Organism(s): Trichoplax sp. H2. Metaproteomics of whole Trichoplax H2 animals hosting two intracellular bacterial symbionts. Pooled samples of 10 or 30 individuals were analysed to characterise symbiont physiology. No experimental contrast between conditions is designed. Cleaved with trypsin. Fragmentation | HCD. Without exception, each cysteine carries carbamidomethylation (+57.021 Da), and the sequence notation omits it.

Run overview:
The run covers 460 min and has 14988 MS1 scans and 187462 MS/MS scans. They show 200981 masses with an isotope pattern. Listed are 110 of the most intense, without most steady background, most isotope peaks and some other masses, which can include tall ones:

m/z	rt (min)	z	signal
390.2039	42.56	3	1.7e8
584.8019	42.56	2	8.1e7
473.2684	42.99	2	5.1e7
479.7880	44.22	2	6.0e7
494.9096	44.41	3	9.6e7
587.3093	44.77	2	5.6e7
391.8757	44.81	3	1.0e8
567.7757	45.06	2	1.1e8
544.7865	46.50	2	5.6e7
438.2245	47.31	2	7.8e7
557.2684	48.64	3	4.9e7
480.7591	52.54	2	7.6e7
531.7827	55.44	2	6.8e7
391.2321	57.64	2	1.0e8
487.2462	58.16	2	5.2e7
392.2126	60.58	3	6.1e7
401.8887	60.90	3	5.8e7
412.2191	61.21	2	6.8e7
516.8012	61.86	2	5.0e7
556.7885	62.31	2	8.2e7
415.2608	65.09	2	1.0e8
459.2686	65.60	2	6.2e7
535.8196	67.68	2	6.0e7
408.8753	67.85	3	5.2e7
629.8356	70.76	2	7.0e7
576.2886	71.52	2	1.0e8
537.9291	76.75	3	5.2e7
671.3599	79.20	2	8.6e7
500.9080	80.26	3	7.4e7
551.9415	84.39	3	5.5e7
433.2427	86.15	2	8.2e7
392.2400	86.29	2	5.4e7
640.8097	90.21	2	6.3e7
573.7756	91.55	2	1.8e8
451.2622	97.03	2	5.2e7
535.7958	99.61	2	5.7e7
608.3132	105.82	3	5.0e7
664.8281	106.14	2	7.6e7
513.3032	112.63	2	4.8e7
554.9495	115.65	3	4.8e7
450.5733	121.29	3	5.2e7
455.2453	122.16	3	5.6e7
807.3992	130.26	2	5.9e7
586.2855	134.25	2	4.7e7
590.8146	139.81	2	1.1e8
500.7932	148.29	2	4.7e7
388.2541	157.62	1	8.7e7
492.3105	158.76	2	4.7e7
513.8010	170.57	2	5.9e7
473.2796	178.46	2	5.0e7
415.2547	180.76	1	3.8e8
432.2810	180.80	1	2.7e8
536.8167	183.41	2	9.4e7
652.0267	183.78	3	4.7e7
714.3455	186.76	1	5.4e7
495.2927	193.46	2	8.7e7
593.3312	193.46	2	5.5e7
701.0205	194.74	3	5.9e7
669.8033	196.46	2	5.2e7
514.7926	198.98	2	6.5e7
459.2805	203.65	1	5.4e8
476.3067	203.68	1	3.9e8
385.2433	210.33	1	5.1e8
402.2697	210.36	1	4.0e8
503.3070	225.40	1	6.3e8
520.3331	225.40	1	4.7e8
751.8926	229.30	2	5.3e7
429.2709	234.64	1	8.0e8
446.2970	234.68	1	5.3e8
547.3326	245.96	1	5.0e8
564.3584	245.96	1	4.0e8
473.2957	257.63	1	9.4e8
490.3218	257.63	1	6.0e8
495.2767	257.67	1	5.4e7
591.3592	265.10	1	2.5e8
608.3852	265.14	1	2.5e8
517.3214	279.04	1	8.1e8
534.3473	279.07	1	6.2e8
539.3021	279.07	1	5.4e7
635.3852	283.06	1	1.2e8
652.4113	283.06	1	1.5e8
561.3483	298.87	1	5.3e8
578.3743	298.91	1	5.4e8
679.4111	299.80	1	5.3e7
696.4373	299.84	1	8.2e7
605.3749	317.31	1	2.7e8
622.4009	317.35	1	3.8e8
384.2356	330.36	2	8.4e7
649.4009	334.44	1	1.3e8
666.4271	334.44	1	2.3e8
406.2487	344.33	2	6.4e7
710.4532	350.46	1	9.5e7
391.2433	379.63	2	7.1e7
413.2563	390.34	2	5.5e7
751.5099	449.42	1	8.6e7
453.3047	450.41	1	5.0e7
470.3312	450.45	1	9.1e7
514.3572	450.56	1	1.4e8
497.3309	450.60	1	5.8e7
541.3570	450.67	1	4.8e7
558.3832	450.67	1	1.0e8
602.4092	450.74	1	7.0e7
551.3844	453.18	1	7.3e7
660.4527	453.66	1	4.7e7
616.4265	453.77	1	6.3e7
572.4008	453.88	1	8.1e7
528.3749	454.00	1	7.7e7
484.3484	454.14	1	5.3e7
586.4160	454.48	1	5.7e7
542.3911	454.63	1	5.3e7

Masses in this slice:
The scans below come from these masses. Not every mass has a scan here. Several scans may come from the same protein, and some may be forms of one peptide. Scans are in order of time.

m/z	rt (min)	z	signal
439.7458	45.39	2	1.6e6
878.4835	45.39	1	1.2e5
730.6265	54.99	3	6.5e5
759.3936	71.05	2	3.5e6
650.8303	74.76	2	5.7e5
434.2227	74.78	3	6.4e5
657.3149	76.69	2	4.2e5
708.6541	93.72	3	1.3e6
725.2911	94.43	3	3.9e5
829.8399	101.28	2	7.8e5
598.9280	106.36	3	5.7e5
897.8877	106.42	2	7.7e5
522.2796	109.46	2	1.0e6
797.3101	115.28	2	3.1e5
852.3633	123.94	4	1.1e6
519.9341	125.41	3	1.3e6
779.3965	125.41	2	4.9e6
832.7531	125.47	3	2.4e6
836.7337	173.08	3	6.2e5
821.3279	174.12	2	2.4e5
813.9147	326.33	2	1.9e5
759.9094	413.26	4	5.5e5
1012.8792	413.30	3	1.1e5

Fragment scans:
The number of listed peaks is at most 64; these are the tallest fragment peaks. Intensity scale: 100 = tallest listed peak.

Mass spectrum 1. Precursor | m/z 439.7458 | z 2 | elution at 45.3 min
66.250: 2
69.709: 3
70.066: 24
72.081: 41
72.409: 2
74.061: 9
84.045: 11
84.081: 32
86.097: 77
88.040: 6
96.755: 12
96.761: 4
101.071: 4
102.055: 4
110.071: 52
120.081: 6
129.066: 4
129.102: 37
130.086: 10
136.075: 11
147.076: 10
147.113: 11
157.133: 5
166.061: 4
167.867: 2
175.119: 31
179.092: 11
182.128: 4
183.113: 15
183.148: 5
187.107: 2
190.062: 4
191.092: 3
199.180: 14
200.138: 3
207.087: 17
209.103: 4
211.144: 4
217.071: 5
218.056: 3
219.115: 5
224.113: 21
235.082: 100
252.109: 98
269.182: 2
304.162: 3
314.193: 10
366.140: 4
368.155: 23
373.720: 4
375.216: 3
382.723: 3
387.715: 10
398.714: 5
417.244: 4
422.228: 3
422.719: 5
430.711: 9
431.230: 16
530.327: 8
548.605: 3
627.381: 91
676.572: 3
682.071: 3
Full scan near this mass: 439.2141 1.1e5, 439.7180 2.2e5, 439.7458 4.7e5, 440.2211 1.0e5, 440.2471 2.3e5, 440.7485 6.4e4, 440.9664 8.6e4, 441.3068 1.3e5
Identified fragments: 175.12 -> y1 +R; 304.16 -> y2 +E; 417.24 -> y3 +L; 530.33 -> y4 +I; 627.38 -> y5 +P; 314.19 -> y5(2+); 382.72 -> y6(2+) +H; 252.11 -> b2 +NH; 373.72 -> y6-H2O(2+); 235.08 -> b2-NH3; 224.11 -> a2; 431.23 -> precursor-NH3(2+); 183.15 -> int. PI-CO; 211.14 -> int. PI; 70.07 -> imm P; 84.05 -> imm E-H2O; 86.10 -> imm L/I; 102.06 -> imm E; 110.07 -> imm H
Rank 1: NHPILER (99%)
Source protein: Caffeoyl-CoA O-methyltransferase (TRIADDRAFT_38523, B3SD90, Trichoplax adhaerens)

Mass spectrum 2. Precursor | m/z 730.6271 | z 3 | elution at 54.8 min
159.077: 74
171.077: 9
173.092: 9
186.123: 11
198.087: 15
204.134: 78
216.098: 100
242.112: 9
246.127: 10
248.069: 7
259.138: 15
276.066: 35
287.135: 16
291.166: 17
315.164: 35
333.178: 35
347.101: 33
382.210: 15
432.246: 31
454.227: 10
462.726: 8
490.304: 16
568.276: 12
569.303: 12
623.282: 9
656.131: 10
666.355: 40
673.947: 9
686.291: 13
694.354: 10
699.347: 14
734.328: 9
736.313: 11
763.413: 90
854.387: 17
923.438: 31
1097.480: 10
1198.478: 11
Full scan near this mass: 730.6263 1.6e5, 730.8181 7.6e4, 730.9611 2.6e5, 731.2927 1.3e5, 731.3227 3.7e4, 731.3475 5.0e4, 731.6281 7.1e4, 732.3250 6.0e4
Identified fragments: 204.13 -> y2 +GK; 333.18 -> y3 +E; 432.25 -> y4 +V; 569.30 -> y5 +H; 666.36 -> y6 +P; 763.41 -> y7 +P; 382.21 -> y7(2+); 923.44 -> y8 +C; 159.08 -> b2 +TG; 216.10 -> b3 +G; 287.14 -> b4 +A; 186.12 -> y2-H2O; 315.16 -> y3-H2O; 198.09 -> b3-H2O; 259.14 -> a4; 248.07 -> int. CD-CO; 276.07 -> int. CD; 347.10 -> int. ACD
Rank 1: TGGACDASTGNCDCPPHVEGK (99%)
Source protein: Uncharacterized protein (TRIADDRAFT_27868, B3S235, Trichoplax adhaerens)

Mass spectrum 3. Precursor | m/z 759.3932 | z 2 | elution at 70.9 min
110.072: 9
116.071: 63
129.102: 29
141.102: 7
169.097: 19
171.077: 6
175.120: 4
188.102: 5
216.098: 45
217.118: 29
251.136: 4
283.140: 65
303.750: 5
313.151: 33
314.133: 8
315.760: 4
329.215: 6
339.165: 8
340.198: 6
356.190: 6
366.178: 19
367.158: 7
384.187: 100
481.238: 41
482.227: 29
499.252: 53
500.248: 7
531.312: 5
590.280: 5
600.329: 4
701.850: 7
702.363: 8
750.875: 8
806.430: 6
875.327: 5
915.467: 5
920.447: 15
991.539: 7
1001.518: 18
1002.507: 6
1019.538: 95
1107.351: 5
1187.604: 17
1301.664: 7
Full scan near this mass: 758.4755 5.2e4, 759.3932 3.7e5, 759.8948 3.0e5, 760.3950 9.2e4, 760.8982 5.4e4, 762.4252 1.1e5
Identified fragments: 116.07 -> y1 +P; 217.12 -> y2 +T; 499.25 -> y5 +PAN; 329.22 -> b3 +KTV; 531.31 -> b5 +TT; 806.43 -> b8 +SST; 1019.54 -> b10 +NV; 1187.60 -> b12 +PA; 1301.66 -> b13 +N; 701.85 -> b14(2+) +T; 313.15 -> y3-H2O; 314.13 -> y3-NH3; 384.19 -> y4-H2O; 481.24 -> y5-H2O; 482.23 -> y5-NH3; 600.33 -> b6-H2O; 1001.52 -> b10-H2O; 1002.51 -> b10-NH3; 991.54 -> a10; 750.88 -> precursor-NH3(2+); 141.10 -> int. PA-CO; 169.10 -> int. PA; 188.10 -> int. TN-CO; 216.10 -> int. TN; 283.14 -> int. PAN
Rank 1: KTVTTSSTNVPANTP (99%)
Source protein: Inner membrane component domain-containing protein (TRIADDRAFT_60970, B3S9N4, Trichoplax adhaerens)

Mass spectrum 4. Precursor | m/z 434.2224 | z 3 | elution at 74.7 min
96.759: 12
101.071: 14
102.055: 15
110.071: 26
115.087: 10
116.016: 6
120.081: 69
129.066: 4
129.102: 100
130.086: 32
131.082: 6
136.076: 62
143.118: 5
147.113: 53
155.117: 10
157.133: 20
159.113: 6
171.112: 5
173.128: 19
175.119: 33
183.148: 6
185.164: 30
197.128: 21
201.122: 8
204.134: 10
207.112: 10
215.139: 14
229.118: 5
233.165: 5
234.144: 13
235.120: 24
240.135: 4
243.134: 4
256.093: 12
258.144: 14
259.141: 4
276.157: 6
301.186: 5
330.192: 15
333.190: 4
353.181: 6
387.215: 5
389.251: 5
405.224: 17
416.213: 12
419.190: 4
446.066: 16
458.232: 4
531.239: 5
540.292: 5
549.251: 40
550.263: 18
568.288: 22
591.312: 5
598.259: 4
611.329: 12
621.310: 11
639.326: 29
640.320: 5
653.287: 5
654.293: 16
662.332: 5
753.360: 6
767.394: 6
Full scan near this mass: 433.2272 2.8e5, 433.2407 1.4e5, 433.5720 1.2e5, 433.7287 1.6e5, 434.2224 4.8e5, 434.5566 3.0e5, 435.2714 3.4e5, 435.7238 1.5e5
Identified fragments: 147.11 -> y1 +K; 276.16 -> y2 +E; 549.25 -> y5 +DGT; 662.33 -> y6 +I; 235.12 -> b2 +HP; 405.22 -> b4 +IG; 568.29 -> b5 +Y; 639.33 -> b6 +A; 129.10 -> y1-H2O; 130.09 -> y1-NH3; 258.14 -> y2-H2O; 416.21 -> y4-H2O; 531.24 -> y5-H2O; 330.19 -> b3-H2O; 387.22 -> b4-H2O; 621.31 -> b6-H2O; 540.29 -> a5; 611.33 -> a6; 102.06 -> imm E; 110.07 -> imm H; 136.08 -> imm Y
Rank 1: HPIGYAIDGTEK (99%)
Source protein: Uncharacterized protein (TRIADDRAFT_27868, B3S235, Trichoplax adhaerens)

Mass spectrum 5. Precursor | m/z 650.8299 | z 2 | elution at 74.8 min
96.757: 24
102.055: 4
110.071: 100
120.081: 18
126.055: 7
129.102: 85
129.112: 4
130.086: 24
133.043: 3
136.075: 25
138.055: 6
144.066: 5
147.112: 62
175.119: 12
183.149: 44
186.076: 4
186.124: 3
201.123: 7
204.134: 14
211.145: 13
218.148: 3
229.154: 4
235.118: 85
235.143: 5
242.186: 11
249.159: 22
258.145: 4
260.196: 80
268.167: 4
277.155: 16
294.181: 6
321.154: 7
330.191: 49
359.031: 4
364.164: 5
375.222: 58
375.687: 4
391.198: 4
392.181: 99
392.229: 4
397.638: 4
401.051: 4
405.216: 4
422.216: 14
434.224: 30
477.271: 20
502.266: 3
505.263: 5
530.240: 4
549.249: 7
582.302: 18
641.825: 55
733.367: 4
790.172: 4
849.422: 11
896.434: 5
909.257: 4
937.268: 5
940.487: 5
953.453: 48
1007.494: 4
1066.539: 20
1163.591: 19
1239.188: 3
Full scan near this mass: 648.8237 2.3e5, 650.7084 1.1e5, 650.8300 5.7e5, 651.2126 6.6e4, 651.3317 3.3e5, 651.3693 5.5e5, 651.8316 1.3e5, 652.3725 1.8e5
The same neutral mass as scan 4, at another charge and at about the same time. Recurring here: that scan's b2, y1 and y5.
Identified fragments: 147.11 -> y1 +K; 434.22 -> y4 +GTE; 549.25 -> y5 +D; 733.37 -> y7 +AI; 896.43 -> y8 +Y; 953.45 -> y9 +G; 1066.54 -> y10 +I; 1163.59 -> y11 +P; 582.30 -> y11(2+); 235.12 -> b2 +HP; 129.10 -> y1-H2O; 130.09 -> y1-NH3; 258.15 -> y2-H2O; 330.19 -> b3-H2O; 849.42 -> b8-H2O; 1007.49 -> b10-H2O; 641.83 -> precursor-H2O(2+); 183.15 -> int. PI-CO; 211.15 -> int. PI; 268.17 -> int. PIG; 502.27 -> int. PIGYA; 102.06 -> imm E; 110.07 -> imm H; 136.08 -> imm Y
Rank 1: HPIGYAIDGTEK (99%)
Source protein: Uncharacterized protein (TRIADDRAFT_27868, B3S235, Trichoplax adhaerens)

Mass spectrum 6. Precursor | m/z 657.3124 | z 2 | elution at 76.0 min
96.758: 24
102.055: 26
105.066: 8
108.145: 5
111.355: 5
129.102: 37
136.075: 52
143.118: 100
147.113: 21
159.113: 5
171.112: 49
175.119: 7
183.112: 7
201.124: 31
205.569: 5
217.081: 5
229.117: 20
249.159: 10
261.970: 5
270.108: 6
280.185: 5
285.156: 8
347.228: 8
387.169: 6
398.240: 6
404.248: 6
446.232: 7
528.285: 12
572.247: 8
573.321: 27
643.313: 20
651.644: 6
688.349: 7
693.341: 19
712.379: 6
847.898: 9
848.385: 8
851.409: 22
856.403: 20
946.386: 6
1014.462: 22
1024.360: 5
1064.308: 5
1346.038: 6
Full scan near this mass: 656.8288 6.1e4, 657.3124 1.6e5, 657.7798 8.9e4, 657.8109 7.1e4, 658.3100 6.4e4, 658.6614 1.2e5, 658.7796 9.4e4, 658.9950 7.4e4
Identified fragments: 147.11 -> y1 +K; 347.23 -> y3 +TV; 404.25 -> y4 +G; 693.34 -> y7 +SSD; 856.40 -> y8 +Y; 1014.46 -> y10 +GT; 171.11 -> b2 +GI; 129.10 -> y1-H2O; 143.12 -> a2; 183.11 -> int. TV-H2O; 201.12 -> int. TV; 102.06 -> imm E; 136.08 -> imm Y
Rank 1: GIEGTYSSDGTVK (99%)
Source protein: Uncharacterized protein (TRIADDRAFT_27868, B3S235, Trichoplax adhaerens)

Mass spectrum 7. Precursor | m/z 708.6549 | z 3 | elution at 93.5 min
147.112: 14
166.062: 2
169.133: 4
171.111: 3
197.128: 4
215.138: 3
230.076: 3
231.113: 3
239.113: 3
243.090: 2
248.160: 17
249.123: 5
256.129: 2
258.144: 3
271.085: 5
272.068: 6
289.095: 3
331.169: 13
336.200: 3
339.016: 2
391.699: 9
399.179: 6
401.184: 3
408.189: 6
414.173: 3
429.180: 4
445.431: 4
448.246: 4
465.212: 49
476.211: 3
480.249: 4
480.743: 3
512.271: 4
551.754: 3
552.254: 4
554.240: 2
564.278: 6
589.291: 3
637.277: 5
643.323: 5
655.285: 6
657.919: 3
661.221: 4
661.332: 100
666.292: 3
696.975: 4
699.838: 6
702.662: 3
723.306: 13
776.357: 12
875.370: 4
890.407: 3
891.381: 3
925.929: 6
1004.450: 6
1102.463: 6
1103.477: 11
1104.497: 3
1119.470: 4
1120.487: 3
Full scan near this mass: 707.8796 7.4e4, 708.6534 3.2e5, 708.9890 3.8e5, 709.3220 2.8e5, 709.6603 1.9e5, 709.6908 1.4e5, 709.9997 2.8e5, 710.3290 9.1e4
Identified fragments: 147.11 -> y1 +K; 248.16 -> y2 +T; 408.19 -> y3 +C; 465.21 -> y4 +G; 564.28 -> y5 +V; 661.33 -> y6 +P; 331.17 -> y6(2+); 776.36 -> y7 +D; 890.41 -> y8 +N; 1004.45 -> y9 +N; 1119.47 -> y10 +D; 289.10 -> b2 +QC; 643.32 -> y6-H2O; 271.09 -> b2-H2O; 272.07 -> b2-NH3; 399.18 -> b3-H2O; 554.24 -> b5-NH3; 655.29 -> b6-NH3; 875.37 -> b8-NH3; 1103.48 -> b10-NH3; 551.75 -> b10-H2O(2+); 666.29 -> b12-NH3(2+); 723.31 -> b13-H2O(2+); 169.13 -> int. PV-CO; 171.11 -> int. GL; 197.13 -> int. PV; 230.08 -> int. DN; 256.13 -> int. PGT; 476.21 -> int. PGTYG; 552.25 -> b10-H2O(2+) isotope
Rank 1: QCKPGTYGLDNNDPVGCTK (99%)
Source protein: Uncharacterized protein (TRIADDRAFT_27868, B3S235, Trichoplax adhaerens)

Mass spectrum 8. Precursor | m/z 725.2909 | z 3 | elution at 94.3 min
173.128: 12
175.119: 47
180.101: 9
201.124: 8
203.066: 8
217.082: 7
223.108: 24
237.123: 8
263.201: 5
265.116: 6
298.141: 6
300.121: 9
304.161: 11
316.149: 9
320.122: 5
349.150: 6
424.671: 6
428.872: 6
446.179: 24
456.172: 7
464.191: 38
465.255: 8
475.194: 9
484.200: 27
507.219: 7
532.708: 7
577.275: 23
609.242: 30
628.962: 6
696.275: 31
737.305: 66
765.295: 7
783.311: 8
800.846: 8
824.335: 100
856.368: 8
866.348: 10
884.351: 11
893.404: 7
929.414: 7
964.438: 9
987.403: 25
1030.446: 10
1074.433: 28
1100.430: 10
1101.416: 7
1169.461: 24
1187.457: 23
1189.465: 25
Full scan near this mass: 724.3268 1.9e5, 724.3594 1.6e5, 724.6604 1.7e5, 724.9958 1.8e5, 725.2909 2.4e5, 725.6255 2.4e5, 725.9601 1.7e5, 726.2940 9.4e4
Identified fragments: 175.12 -> y1 +R; 304.16 -> y2 +E; 464.19 -> y3 +C; 577.28 -> y4 +L; 737.31 -> y5 +C; 824.34 -> y6 +S; 987.40 -> y7 +Y; 1074.43 -> y8 +S; 1189.47 -> y9 +D; 446.18 -> b3 +RCE; 609.24 -> b4 +Y; 696.28 -> b5 +S; 783.31 -> b6 +S; 884.35 -> b7 +T; 1100.43 -> b9 +TD; 1187.46 -> b10 +S; 765.30 -> b6-H2O; 866.35 -> b7-H2O; 484.20 -> b8-H2O(2+); 1169.46 -> b10-H2O; 203.07 -> int. DS; 217.08 -> int. TD
Rank 1: RCEYSSTTDSYSCLCER (99%)
Source protein: Uncharacterized protein (TRIADDRAFT_27868, B3S235, Trichoplax adhaerens)

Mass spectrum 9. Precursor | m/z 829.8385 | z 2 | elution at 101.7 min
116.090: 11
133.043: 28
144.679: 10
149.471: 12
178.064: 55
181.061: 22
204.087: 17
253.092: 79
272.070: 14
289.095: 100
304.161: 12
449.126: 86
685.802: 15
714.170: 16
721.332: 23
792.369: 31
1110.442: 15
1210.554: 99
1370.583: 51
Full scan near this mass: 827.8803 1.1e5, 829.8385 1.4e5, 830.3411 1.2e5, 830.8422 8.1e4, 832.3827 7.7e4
Identified fragments: 304.16 -> y2 +ER; 721.33 -> y6; 792.37 -> y7 +A; 1210.55 -> y11; 1370.58 -> y12 +C; 685.80 -> y12(2+); 289.10 -> b2 +CQ; 449.13 -> b3 +C; 272.07 -> b2-NH3; 133.04 -> a1
Rank 1: CQCPTGYAGLSCER (90%)
Source protein: Uncharacterized protein (TRIADDRAFT_27868, B3S235, Trichoplax adhaerens)

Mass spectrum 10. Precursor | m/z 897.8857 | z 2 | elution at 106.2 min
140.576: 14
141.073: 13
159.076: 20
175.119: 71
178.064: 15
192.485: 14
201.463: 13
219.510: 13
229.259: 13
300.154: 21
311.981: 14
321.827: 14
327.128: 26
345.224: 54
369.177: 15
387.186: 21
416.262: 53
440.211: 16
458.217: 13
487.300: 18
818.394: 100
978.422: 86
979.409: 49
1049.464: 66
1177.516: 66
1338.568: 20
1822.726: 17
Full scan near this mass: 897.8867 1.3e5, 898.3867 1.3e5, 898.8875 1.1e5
Identified fragments: 175.12 -> y1 +R; 345.22 -> y3 +GI; 416.26 -> y4 +A; 487.30 -> y5 +A; 818.39 -> y8 +GCN; 978.42 -> y9 +C; 1049.46 -> y10 +A; 1177.52 -> y11 +Q; 159.08 -> b2 +SA; 387.19 -> b4 +ID; 369.18 -> b4-H2O; 440.21 -> b5-H2O; 300.15 -> int. AID
Rank 1: SAIDACQACGCNAAGIR (99%)
Source protein: Uncharacterized protein (TRIADDRAFT_27868, B3S235, Trichoplax adhaerens)

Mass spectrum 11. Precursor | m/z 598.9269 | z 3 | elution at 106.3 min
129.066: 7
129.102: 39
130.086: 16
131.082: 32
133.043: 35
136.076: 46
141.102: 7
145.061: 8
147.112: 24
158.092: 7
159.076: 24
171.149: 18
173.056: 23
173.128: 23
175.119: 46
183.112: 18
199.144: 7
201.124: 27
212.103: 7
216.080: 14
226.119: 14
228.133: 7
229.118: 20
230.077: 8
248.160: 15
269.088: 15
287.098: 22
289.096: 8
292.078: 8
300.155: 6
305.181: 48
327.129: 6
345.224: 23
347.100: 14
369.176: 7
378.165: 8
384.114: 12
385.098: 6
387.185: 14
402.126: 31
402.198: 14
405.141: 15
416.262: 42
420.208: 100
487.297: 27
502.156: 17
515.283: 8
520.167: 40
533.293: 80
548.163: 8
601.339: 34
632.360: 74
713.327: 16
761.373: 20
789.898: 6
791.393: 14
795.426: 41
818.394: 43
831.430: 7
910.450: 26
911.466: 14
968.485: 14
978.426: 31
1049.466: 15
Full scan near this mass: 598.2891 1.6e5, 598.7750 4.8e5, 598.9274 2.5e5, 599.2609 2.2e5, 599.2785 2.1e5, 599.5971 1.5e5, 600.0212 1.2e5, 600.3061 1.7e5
The same neutral mass as scan 10, at another charge and at about the same time. The peaks in common include that scan's b4, y1, y3, y4, y5, y8, y9 and y10.
Identified fragments: 175.12 -> y1 +R; 345.22 -> y3 +GI; 416.26 -> y4 +A; 487.30 -> y5 +A; 601.34 -> y6 +N; 761.37 -> y7 +C; 818.39 -> y8 +G; 978.43 -> y9 +C; 1049.47 -> y10 +A; 159.08 -> b2 +SA; 387.19 -> b4 +ID; 158.09 -> y1-NH3; 369.18 -> b4-H2O; 131.08 -> a2; 289.10 -> int. ACG; 300.16 -> int. AID; 347.10 -> int. DAC; 520.17 -> int. CQAC; 133.04 -> imm C(cam)
Rank 1: SAIDACQACGCNAAGIR (99%)
Source protein: Uncharacterized protein (TRIADDRAFT_27868, B3S235, Trichoplax adhaerens)

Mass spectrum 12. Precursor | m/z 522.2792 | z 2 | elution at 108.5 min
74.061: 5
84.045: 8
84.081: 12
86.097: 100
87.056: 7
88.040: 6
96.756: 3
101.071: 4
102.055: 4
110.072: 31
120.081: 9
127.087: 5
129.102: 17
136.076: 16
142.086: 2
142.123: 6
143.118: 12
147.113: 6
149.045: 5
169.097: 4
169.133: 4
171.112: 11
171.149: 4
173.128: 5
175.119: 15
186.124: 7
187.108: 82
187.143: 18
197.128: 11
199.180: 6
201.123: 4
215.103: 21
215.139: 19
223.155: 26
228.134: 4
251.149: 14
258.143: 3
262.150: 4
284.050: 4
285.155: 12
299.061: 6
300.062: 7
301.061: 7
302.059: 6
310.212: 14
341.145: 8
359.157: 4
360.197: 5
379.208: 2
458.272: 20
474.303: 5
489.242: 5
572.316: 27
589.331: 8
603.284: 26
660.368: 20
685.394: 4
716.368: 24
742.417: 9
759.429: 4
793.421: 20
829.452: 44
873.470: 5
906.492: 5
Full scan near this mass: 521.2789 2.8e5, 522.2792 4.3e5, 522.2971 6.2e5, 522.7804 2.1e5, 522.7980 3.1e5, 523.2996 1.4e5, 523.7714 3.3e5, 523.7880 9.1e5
Identified fragments: 175.12 -> y1 +R; 262.15 -> y2 +S; 458.27 -> y4 +PV; 572.32 -> y5 +N; 685.39 -> y6 +I; 742.42 -> y7 +G; 829.45 -> y8 +S; 215.10 -> b2 +DV; 359.16 -> b4 +SG; 341.15 -> b4-H2O; 88.04 -> a1; 187.11 -> a2; 143.12 -> int. GI-CO; 169.13 -> int. PV-CO; 171.11 -> int. GI; 197.13 -> int. PV; 228.13 -> int. IN; 258.14 -> int. SGI; 285.16 -> int. GIN; 86.10 -> imm L/I; 87.06 -> imm N
Rank 1: DVSGINPVSR (99%)
Source protein: Inner membrane component domain-containing protein (TRIADDRAFT_60970, B3S9N4, Trichoplax adhaerens)
Probable second peptide in the scan: LTILNEQGR (2+, m/z 522.30): 215.14 -> b2; 360.20 -> y3; 489.24 -> y4; 603.28 -> y5; 716.37 -> y6

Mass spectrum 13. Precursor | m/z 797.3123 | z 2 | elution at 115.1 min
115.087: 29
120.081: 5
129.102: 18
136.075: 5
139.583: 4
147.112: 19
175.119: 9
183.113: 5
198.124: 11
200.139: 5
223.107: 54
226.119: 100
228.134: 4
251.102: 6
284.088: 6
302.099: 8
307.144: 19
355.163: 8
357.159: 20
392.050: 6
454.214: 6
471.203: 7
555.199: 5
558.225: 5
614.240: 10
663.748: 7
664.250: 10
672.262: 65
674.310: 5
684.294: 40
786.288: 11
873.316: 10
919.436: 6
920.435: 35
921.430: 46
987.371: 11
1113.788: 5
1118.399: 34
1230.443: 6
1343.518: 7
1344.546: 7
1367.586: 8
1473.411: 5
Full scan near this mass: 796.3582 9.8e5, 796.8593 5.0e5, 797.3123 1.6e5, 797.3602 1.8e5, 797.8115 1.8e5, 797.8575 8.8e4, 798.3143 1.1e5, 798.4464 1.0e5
Identified fragments: 147.11 -> y1 +K; 307.14 -> y2 +C; 454.21 -> y3 +F; 614.24 -> y4 +C; 786.29 -> y6 +GD; 873.32 -> y7 +S; 987.37 -> y8 +N; 1118.40 -> y9 +M; 1343.52 -> y11 +PQ; 672.26 -> y11(2+); 251.10 -> b2 +SY; 129.10 -> y1-H2O; 663.75 -> y11-NH3(2+); 223.11 -> a2; 357.16 -> int. PQM; 471.20 -> int. PQMN; 120.08 -> imm F; 136.08 -> imm Y; 664.25 -> y11-NH3(2+) isotope
Rank 1: SYPQMNSGDCFCK (99%)
Source protein: Uncharacterized protein (TRIADDRAFT_27868, B3S235, Trichoplax adhaerens)

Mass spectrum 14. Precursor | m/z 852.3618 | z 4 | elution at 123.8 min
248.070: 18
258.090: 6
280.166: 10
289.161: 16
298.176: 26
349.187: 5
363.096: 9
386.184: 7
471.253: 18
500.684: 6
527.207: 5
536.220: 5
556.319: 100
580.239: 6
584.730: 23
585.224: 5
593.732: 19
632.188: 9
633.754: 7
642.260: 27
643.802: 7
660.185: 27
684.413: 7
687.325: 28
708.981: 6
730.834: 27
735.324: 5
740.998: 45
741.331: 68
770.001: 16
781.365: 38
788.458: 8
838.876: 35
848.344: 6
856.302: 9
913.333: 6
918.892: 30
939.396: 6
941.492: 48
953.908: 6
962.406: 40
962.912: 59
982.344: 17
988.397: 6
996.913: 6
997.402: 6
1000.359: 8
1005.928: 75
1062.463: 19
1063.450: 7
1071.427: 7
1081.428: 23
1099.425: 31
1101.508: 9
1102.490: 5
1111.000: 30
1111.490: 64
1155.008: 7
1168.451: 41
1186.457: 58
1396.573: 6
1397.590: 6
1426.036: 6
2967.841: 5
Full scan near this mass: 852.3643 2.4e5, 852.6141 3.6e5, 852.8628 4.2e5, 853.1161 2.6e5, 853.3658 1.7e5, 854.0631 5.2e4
Identified fragments: 289.16 -> y3 +GGR; 556.32 -> y6 +PGI; 684.41 -> y7 +K; 941.49 -> y9 +PC; 471.25 -> y9(2+); 643.80 -> y12(2+) +GQC; 687.33 -> y13(2+) +S; 730.83 -> y14(2+) +S; 781.37 -> y15(2+) +T; 838.88 -> y16(2+) +D; 918.89 -> y17(2+) +C; 962.41 -> y18(2+) +S; 1005.93 -> y19(2+) +S; 1062.46 -> y20(2+) +L; 1111.00 -> y21(2+) +P; 741.00 -> y21(3+); 770.00 -> y22(3+) +S; 248.07 -> b2 +SC; 363.10 -> b3 +D; 660.19 -> b5 +CH; 856.30 -> b7 +PV; 913.33 -> b8 +G; 1000.36 -> b9 +S; 500.68 -> b9(2+); 1099.43 -> b10 +V; 1186.46 -> b11 +S; 593.73 -> b11(2+); 642.26 -> b12(2+) +P; 953.91 -> y18-NH3(2+); 996.91 -> y19-H2O(2+); 997.40 -> y19-NH3(2+); 1102.49 -> y21-NH3(2+); 982.34 -> b9-H2O; 1081.43 -> b10-H2O; 1168.45 -> b11-H2O; 584.73 -> b11-H2O(2+); 632.19 -> a5; 1071.43 -> a10; 258.09 -> int. CP; 280.17 -> int. SPL-H2O; 298.18 -> int. SPL; 386.18 -> int. PCK; 741.33 -> y21(3+) isotope; 962.91 -> y18(2+) isotope
Rank 1: SCDCHPVGSVSPLSSCDTSSGQCPCKPGIGGR (99%)
Source protein: Uncharacterized protein (TRIADDRAFT_27868, B3S235, Trichoplax adhaerens)

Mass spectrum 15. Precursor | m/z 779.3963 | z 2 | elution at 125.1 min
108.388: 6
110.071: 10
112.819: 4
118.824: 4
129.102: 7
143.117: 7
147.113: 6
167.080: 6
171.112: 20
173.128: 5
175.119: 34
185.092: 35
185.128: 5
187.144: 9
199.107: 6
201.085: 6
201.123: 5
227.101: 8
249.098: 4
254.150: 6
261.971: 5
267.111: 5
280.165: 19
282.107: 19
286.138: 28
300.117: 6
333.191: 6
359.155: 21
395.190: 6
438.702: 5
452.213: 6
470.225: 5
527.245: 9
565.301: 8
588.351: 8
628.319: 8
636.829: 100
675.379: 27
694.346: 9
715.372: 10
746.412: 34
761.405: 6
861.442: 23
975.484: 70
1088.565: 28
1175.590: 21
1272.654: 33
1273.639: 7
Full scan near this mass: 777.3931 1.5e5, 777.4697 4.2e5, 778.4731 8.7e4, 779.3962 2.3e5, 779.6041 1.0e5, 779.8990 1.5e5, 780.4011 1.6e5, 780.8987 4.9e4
Identified fragments: 175.12 -> y1 +R; 588.35 -> y5; 675.38 -> y6 +S; 746.41 -> y7 +A; 861.44 -> y8 +D; 975.48 -> y9 +N; 1088.57 -> y10 +I; 1175.59 -> y11 +S; 1272.65 -> y12 +P; 636.83 -> y12(2+); 694.35 -> y13(2+) +D; 171.11 -> b2 +VA; 286.14 -> b3 +D; 470.23 -> b5 +PS; 628.32 -> y12-NH3(2+); 452.21 -> b5-H2O; 565.30 -> b6-H2O; 143.12 -> a2; 167.08 -> int. PS-H2O; 173.13 -> int. SI-CO; 185.09 -> int. PS; 185.13 -> int. AI; 201.12 -> int. SI; 282.11 -> int. DPS-H2O; 300.12 -> int. DPS; 527.25 -> int. PSIND
Rank 1: VADPSINDASTQAIR (99%)
Source protein: Caffeoyl-CoA O-methyltransferase (TRIADDRAFT_38523, B3SD90, Trichoplax adhaerens)

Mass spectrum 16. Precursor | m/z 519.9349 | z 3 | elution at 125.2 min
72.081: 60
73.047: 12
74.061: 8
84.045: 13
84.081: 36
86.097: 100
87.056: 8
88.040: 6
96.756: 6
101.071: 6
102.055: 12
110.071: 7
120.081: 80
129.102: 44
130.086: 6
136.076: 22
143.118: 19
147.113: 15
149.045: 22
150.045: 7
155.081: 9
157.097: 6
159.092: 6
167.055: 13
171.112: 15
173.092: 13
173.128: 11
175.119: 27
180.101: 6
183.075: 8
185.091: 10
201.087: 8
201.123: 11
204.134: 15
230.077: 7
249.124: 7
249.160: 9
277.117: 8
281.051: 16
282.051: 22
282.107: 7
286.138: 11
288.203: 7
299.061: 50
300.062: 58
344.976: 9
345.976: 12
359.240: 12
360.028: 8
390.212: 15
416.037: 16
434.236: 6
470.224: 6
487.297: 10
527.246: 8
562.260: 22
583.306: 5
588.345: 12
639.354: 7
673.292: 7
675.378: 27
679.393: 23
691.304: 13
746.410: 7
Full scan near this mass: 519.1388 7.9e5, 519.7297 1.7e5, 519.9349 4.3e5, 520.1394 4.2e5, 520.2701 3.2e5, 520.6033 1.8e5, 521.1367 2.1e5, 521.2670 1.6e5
The same neutral mass as scan 15, in a different charge state and at about the same time. Shared peaks include that scan's b2, b3, b5, y1, y5, y6 and y7.
Identified fragments: 175.12 -> y1 +R; 288.20 -> y2 +I; 359.24 -> y3 +A; 487.30 -> y4 +Q; 588.35 -> y5 +T; 675.38 -> y6 +S; 746.41 -> y7 +A; 171.11 -> b2 +VA; 286.14 -> b3 +D; 470.22 -> b5 +PS; 583.31 -> b6 +I; 143.12 -> a2; 527.25 -> int. PSIND; 72.08 -> imm V; 74.06 -> imm T; 84.05 -> imm Q-NH3; 86.10 -> imm L/I; 87.06 -> imm N; 88.04 -> imm D; 101.07 -> imm Q
Rank 1: VADPSINDASTQAIR (99%)
Source protein: Caffeoyl-CoA O-methyltransferase (TRIADDRAFT_38523, B3SD90, Trichoplax adhaerens)

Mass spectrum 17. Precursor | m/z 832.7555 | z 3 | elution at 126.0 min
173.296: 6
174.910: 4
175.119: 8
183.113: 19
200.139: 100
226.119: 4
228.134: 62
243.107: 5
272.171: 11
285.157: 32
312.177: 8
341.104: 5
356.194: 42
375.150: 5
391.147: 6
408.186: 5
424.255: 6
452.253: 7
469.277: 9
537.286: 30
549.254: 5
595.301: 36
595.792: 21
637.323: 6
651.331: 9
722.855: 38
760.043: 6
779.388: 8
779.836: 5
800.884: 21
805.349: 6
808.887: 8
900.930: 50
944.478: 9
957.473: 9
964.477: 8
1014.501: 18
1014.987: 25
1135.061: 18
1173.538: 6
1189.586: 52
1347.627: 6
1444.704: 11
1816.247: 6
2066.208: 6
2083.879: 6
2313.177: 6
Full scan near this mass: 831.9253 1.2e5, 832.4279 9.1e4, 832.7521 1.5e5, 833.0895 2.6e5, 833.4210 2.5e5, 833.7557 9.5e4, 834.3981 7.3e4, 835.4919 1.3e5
Identified fragments: 175.12 -> y1 +R; 312.18 -> y2 +H; 537.29 -> y4 +PQ; 651.33 -> y5 +N; 779.39 -> y6 +Q; 964.48 -> y8 +GQ; 1189.59 -> y10 +PQ; 595.30 -> y10(2+); 1444.70 -> y13 +PSA; 722.86 -> y13(2+); 900.93 -> y17(2+); 957.47 -> y18(2+) +L; 1014.50 -> y19(2+) +N; 1135.06 -> y22(2+) +GAI; 228.13 -> b2 +NI; 285.16 -> b3 +G; 356.19 -> b4 +A; 469.28 -> b5 +I; 452.25 -> b5-NH3; 200.14 -> a2; 226.12 -> int. PQ; 243.11 -> int. QN
Rank 1: NIGAINLGQGNPSAPQGQQNPQHR (99%)
Source protein: Inner membrane component domain-containing protein (TRIADDRAFT_60970, B3S9N4, Trichoplax adhaerens)

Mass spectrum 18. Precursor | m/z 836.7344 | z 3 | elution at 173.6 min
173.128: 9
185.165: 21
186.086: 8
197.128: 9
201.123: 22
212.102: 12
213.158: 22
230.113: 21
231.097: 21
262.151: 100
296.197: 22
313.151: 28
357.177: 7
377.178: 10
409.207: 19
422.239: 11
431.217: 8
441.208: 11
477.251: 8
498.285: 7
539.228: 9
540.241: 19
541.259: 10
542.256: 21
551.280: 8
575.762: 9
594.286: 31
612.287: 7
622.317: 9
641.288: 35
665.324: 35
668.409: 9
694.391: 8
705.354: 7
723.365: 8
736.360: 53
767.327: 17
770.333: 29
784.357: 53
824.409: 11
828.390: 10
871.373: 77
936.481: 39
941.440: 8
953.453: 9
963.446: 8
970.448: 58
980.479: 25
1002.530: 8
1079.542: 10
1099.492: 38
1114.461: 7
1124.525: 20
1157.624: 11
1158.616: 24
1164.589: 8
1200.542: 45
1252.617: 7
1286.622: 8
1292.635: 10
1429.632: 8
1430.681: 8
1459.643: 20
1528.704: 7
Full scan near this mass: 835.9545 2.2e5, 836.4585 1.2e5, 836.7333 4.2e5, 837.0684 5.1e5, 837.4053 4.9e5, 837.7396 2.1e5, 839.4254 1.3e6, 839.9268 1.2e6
Identified fragments: 262.15 -> y2 +SR; 377.18 -> y3 +D; 540.24 -> y4 +Y; 641.29 -> y5 +T; 770.33 -> y6 +E; 871.37 -> y7 +T; 970.45 -> y8 +V; 1099.49 -> y9 +E; 1200.54 -> y10 +T; 1429.63 -> y12 +TQ; 1528.70 -> y13 +V; 357.18 -> b3 +IDQ; 542.26 -> b5 +GQ; 784.36 -> b7 +QN; 980.48 -> b9 +PV; 1079.54 -> b10 +V; 767.33 -> b7-NH3; 963.45 -> b9-NH3; 201.12 -> a2; 186.09 -> int. QG; 197.13 -> int. PV; 212.10 -> int. NP; 230.11 -> int. TQ; 231.10 -> int. TE; 296.20 -> int. PVV; 431.22 -> int. TEVT
Rank 1: IDQGQQNPVVTQTEVTETYDSR (99%)
Source protein: Inner membrane component domain-containing protein (TRIADDRAFT_60970, B3S9N4, Trichoplax adhaerens)

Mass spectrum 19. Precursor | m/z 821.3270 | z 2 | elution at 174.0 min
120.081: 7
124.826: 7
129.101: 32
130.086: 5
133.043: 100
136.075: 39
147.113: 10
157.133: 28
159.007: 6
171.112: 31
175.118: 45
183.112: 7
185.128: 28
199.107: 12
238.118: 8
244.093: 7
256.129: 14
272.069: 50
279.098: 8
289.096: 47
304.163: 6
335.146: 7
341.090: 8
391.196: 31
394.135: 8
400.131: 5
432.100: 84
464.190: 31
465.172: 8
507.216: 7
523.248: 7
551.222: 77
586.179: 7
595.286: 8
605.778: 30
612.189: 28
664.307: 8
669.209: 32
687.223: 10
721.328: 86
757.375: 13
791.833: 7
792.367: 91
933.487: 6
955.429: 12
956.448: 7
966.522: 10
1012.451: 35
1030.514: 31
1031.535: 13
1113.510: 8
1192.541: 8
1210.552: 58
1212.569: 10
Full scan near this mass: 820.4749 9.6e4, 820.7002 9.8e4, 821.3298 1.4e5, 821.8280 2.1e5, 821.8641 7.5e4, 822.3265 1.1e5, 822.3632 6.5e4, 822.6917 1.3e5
Relative to scan 9, the neutral mass is about 17.02 Da lighter. The peaks in common include that scan's y2, y6, y7 and y11. Moved by the same mass: that scan's b2 to 272.07, b3 to 432.10.
Identified fragments: 175.12 -> y1 +R; 304.16 -> y2 +E; 464.19 -> y3 +C; 551.22 -> y4 +S; 664.31 -> y5 +L; 721.33 -> y6 +G; 792.37 -> y7 +A; 955.43 -> y8 +Y; 1012.45 -> y9 +G; 1210.55 -> y11 +PT; 605.78 -> y11(2+); 272.07 -> b2 +CQ(-nh3); 432.10 -> b3 +C; 687.22 -> b6 +PTG; 1192.54 -> y11-H2O; 612.19 -> b5-H2O; 669.21 -> b6-H2O; 133.04 -> a1; 171.11 -> int. GL; 199.11 -> int. PT; 238.12 -> int. PTG-H2O; 256.13 -> int. PTG; 136.08 -> imm Y
Rank 1: CQ(-nh3)CPTGYAGLSCER (90%)
Source protein: Uncharacterized protein (TRIADDRAFT_27868, B3S235, Trichoplax adhaerens)

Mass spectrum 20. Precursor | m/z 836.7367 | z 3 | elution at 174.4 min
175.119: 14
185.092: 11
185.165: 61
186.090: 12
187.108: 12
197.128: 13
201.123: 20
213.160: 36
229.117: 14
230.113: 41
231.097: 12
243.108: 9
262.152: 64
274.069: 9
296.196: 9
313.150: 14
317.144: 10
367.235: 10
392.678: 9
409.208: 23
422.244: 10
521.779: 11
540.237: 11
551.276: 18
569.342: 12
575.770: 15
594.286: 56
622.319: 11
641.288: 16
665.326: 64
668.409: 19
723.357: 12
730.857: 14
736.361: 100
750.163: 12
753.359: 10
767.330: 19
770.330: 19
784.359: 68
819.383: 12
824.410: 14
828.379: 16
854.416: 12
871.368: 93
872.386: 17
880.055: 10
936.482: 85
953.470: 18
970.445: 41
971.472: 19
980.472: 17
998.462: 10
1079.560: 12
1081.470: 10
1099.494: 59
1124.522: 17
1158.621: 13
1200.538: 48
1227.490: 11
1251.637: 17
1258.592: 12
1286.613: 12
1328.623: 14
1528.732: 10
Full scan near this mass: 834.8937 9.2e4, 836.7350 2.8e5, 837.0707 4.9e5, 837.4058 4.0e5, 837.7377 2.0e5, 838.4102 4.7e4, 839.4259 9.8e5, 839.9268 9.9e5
The same precursor as scan 18. The peaks in common include scan 18's y4, y5, y6, y7, y8, y9, y10 and y13.
Identified fragments: 175.12 -> y1 +R; 262.15 -> y2 +S; 540.24 -> y4 +YD; 641.29 -> y5 +T; 770.33 -> y6 +E; 871.37 -> y7 +T; 970.45 -> y8 +V; 1099.49 -> y9 +E; 1200.54 -> y10 +T; 1528.73 -> y13 +VTQ; 229.12 -> b2 +ID; 784.36 -> b7; 980.47 -> b9 +PV; 1079.56 -> b10 +V; 1081.47 -> y9-H2O; 854.42 -> y15-NH3(2+); 767.33 -> b7-NH3; 201.12 -> a2; 296.20 -> int. PVV
Rank 1: IDQGQQNPVVTQTEVTETYDSR (99%)
Source protein: Inner membrane component domain-containing protein (TRIADDRAFT_60970, B3S9N4, Trichoplax adhaerens)

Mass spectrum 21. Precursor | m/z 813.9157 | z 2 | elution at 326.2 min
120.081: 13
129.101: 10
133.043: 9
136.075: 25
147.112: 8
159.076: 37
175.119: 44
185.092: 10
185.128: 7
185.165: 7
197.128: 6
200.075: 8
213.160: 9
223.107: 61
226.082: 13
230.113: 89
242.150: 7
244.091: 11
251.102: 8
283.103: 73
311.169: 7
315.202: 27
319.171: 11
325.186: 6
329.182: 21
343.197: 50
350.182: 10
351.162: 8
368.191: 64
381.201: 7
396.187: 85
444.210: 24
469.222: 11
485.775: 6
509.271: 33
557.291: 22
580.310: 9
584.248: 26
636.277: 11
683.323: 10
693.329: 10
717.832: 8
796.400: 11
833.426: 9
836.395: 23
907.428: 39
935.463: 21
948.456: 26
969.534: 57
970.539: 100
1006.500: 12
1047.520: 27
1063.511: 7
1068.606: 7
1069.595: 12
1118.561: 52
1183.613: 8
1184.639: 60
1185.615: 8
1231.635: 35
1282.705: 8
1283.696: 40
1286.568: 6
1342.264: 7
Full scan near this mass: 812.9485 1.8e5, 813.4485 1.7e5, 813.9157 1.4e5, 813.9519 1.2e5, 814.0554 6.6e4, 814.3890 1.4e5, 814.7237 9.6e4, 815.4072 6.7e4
Identified fragments: 175.12 -> y1 +R; 319.17 -> y3 +SG; 833.43 -> y7; 948.46 -> y8 +D; 1047.52 -> y9 +V; 1118.56 -> y10 +A; 1231.64 -> y11 +I; 226.08 -> b2 +(pyro)-QN; 283.10 -> b3 +G; 396.19 -> b4 +I; 509.27 -> b5 +I; 580.31 -> b6 +A; 368.19 -> a4; 311.17 -> int. NTL-H2O; 329.18 -> int. NTL; 444.21 -> int. DNTL
Rank 1: (pyro)-QNGIIAVDNTLWSGR (99%)
Source protein: Caffeoyl-CoA O-methyltransferase (TRIADDRAFT_38523, B3SD90, Trichoplax adhaerens)
Probable second peptide in the scan: TGAIVDVPVGEELLGR (2+, m/z 812.95): 159.08 -> b2; 230.11 -> b3; 343.20 -> b4; 557.29 -> b6; 969.53 -> y9; 1068.61 -> y10; 1282.71 -> y12

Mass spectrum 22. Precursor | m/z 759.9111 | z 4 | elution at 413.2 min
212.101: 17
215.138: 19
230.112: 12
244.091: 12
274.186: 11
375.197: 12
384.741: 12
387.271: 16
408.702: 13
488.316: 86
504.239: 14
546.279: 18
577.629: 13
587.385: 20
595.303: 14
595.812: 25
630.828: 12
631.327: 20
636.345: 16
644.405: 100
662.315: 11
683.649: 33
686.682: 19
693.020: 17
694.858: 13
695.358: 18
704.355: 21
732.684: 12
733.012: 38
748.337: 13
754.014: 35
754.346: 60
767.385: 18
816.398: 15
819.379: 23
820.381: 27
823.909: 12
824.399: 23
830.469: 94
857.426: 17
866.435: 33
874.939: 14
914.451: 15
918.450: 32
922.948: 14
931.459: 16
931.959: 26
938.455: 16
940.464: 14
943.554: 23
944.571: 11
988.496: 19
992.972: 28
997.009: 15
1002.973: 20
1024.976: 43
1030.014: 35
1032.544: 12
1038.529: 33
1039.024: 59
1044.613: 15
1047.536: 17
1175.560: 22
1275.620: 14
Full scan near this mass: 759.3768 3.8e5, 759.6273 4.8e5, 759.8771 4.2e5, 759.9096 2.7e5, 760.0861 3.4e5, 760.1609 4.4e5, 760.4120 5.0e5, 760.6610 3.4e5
Identified fragments: 274.19 -> y2 +VR; 387.27 -> y3 +L; 488.32 -> y4 +T; 587.39 -> y5 +V; 644.41 -> y6 +G; 830.47 -> y8 +AD; 943.55 -> y9 +L; 874.94 -> b15(2+); 940.46 -> b16(2+) +M; 997.01 -> b17(2+) +L; 1047.54 -> b18(2+) +T; 636.35 -> y12-NH3(2+); 866.44 -> b15-NH3(2+); 931.46 -> b16-H2O(2+); 931.96 -> b16-NH3(2+); 988.50 -> b17-NH3(2+); 1038.53 -> b18-H2O(2+); 1039.02 -> b18-NH3(2+); 215.14 -> int. TI; 244.09 -> int. NE
Rank 1: QVNETILHDDRVQLSMLTLADGVTLVR (90%)
Source protein: Caffeoyl-CoA O-methyltransferase (TRIADDRAFT_38523, B3SD90, Trichoplax adhaerens)

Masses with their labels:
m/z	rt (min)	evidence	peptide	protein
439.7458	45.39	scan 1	NHPILER	Caffeoyl-CoA O-methyltransferase (B3SD90)
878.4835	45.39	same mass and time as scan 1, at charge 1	NHPILER	Caffeoyl-CoA O-methyltransferase (B3SD90)
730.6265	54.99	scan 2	TGGACDASTGNCDCPPHVEGK	Uncharacterized protein (B3S235)
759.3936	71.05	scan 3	KTVTTSSTNVPANTP	Inner membrane component domain-containing protein (B3S9N4)
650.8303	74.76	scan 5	HPIGYAIDGTEK	Uncharacterized protein (B3S235)
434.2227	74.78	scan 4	HPIGYAIDGTEK	Uncharacterized protein (B3S235)
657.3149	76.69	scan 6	GIEGTYSSDGTVK	Uncharacterized protein (B3S235)
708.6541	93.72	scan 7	QCKPGTYGLDNNDPVGCTK	Uncharacterized protein (B3S235)
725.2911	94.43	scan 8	RCEYSSTTDSYSCLCER	Uncharacterized protein (B3S235)
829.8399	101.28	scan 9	CQCPTGYAGLSCER	Uncharacterized protein (B3S235)
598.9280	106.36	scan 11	SAIDACQACGCNAAGIR	Uncharacterized protein (B3S235)
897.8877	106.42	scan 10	SAIDACQACGCNAAGIR	Uncharacterized protein (B3S235)
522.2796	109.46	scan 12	DVSGINPVSR	Inner membrane component domain-containing protein (B3S9N4)
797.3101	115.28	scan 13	SYPQMNSGDCFCK	Uncharacterized protein (B3S235)
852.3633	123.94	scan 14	SCDCHPVGSVSPLSSCDTSSGQCPCKPGIGGR	Uncharacterized protein (B3S235)
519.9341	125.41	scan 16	VADPSINDASTQAIR	Caffeoyl-CoA O-methyltransferase (B3SD90)
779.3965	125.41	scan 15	VADPSINDASTQAIR	Caffeoyl-CoA O-methyltransferase (B3SD90)
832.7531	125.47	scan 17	NIGAINLGQGNPSAPQGQQNPQHR	Inner membrane component domain-containing protein (B3S9N4)
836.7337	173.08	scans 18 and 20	IDQGQQNPVVTQTEVTETYDSR	Inner membrane component domain-containing protein (B3S9N4)
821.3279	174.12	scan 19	CQ(-nh3)CPTGYAGLSCER	Uncharacterized protein (B3S235)
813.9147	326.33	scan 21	(pyro)-QNGIIAVDNTLWSGR	Caffeoyl-CoA O-methyltransferase (B3SD90)
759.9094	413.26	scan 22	QVNETILHDDRVQLSMLTLADGVTLVR	Caffeoyl-CoA O-methyltransferase (B3SD90)
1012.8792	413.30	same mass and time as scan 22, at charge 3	QVNETILHDDRVQLSMLTLADGVTLVR	Caffeoyl-CoA O-methyltransferase (B3SD90)

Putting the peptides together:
- Scans 1, 15, 16, 21 and 22: 4 peptides of Caffeoyl-CoA O-methyltransferase (TRIADDRAFT_38523, B3SD90, Trichoplax adhaerens). These scans cover residues 20-26 and 158-214 of its 216 residues.
- Scans 2, 4, 5, 6, 7, 8, 9, 10, 11, 13, 14 and 19: 9 peptides of Uncharacterized protein (TRIADDRAFT_27868, B3S235, Trichoplax adhaerens). These scans cover residues 78-89, 268-284, 379-395, 414-426, 480-498, 679-691, 695-708, 884-915 and 940-960 of its 995 residues.
- Scans 3, 12, 17, 18 and 20: 4 peptides of Inner membrane component domain-containing protein (TRIADDRAFT_60970, B3S9N4, Trichoplax adhaerens). These scans cover residues 6-29, 144-165, 222-231 and 299-313 of its 313 residues.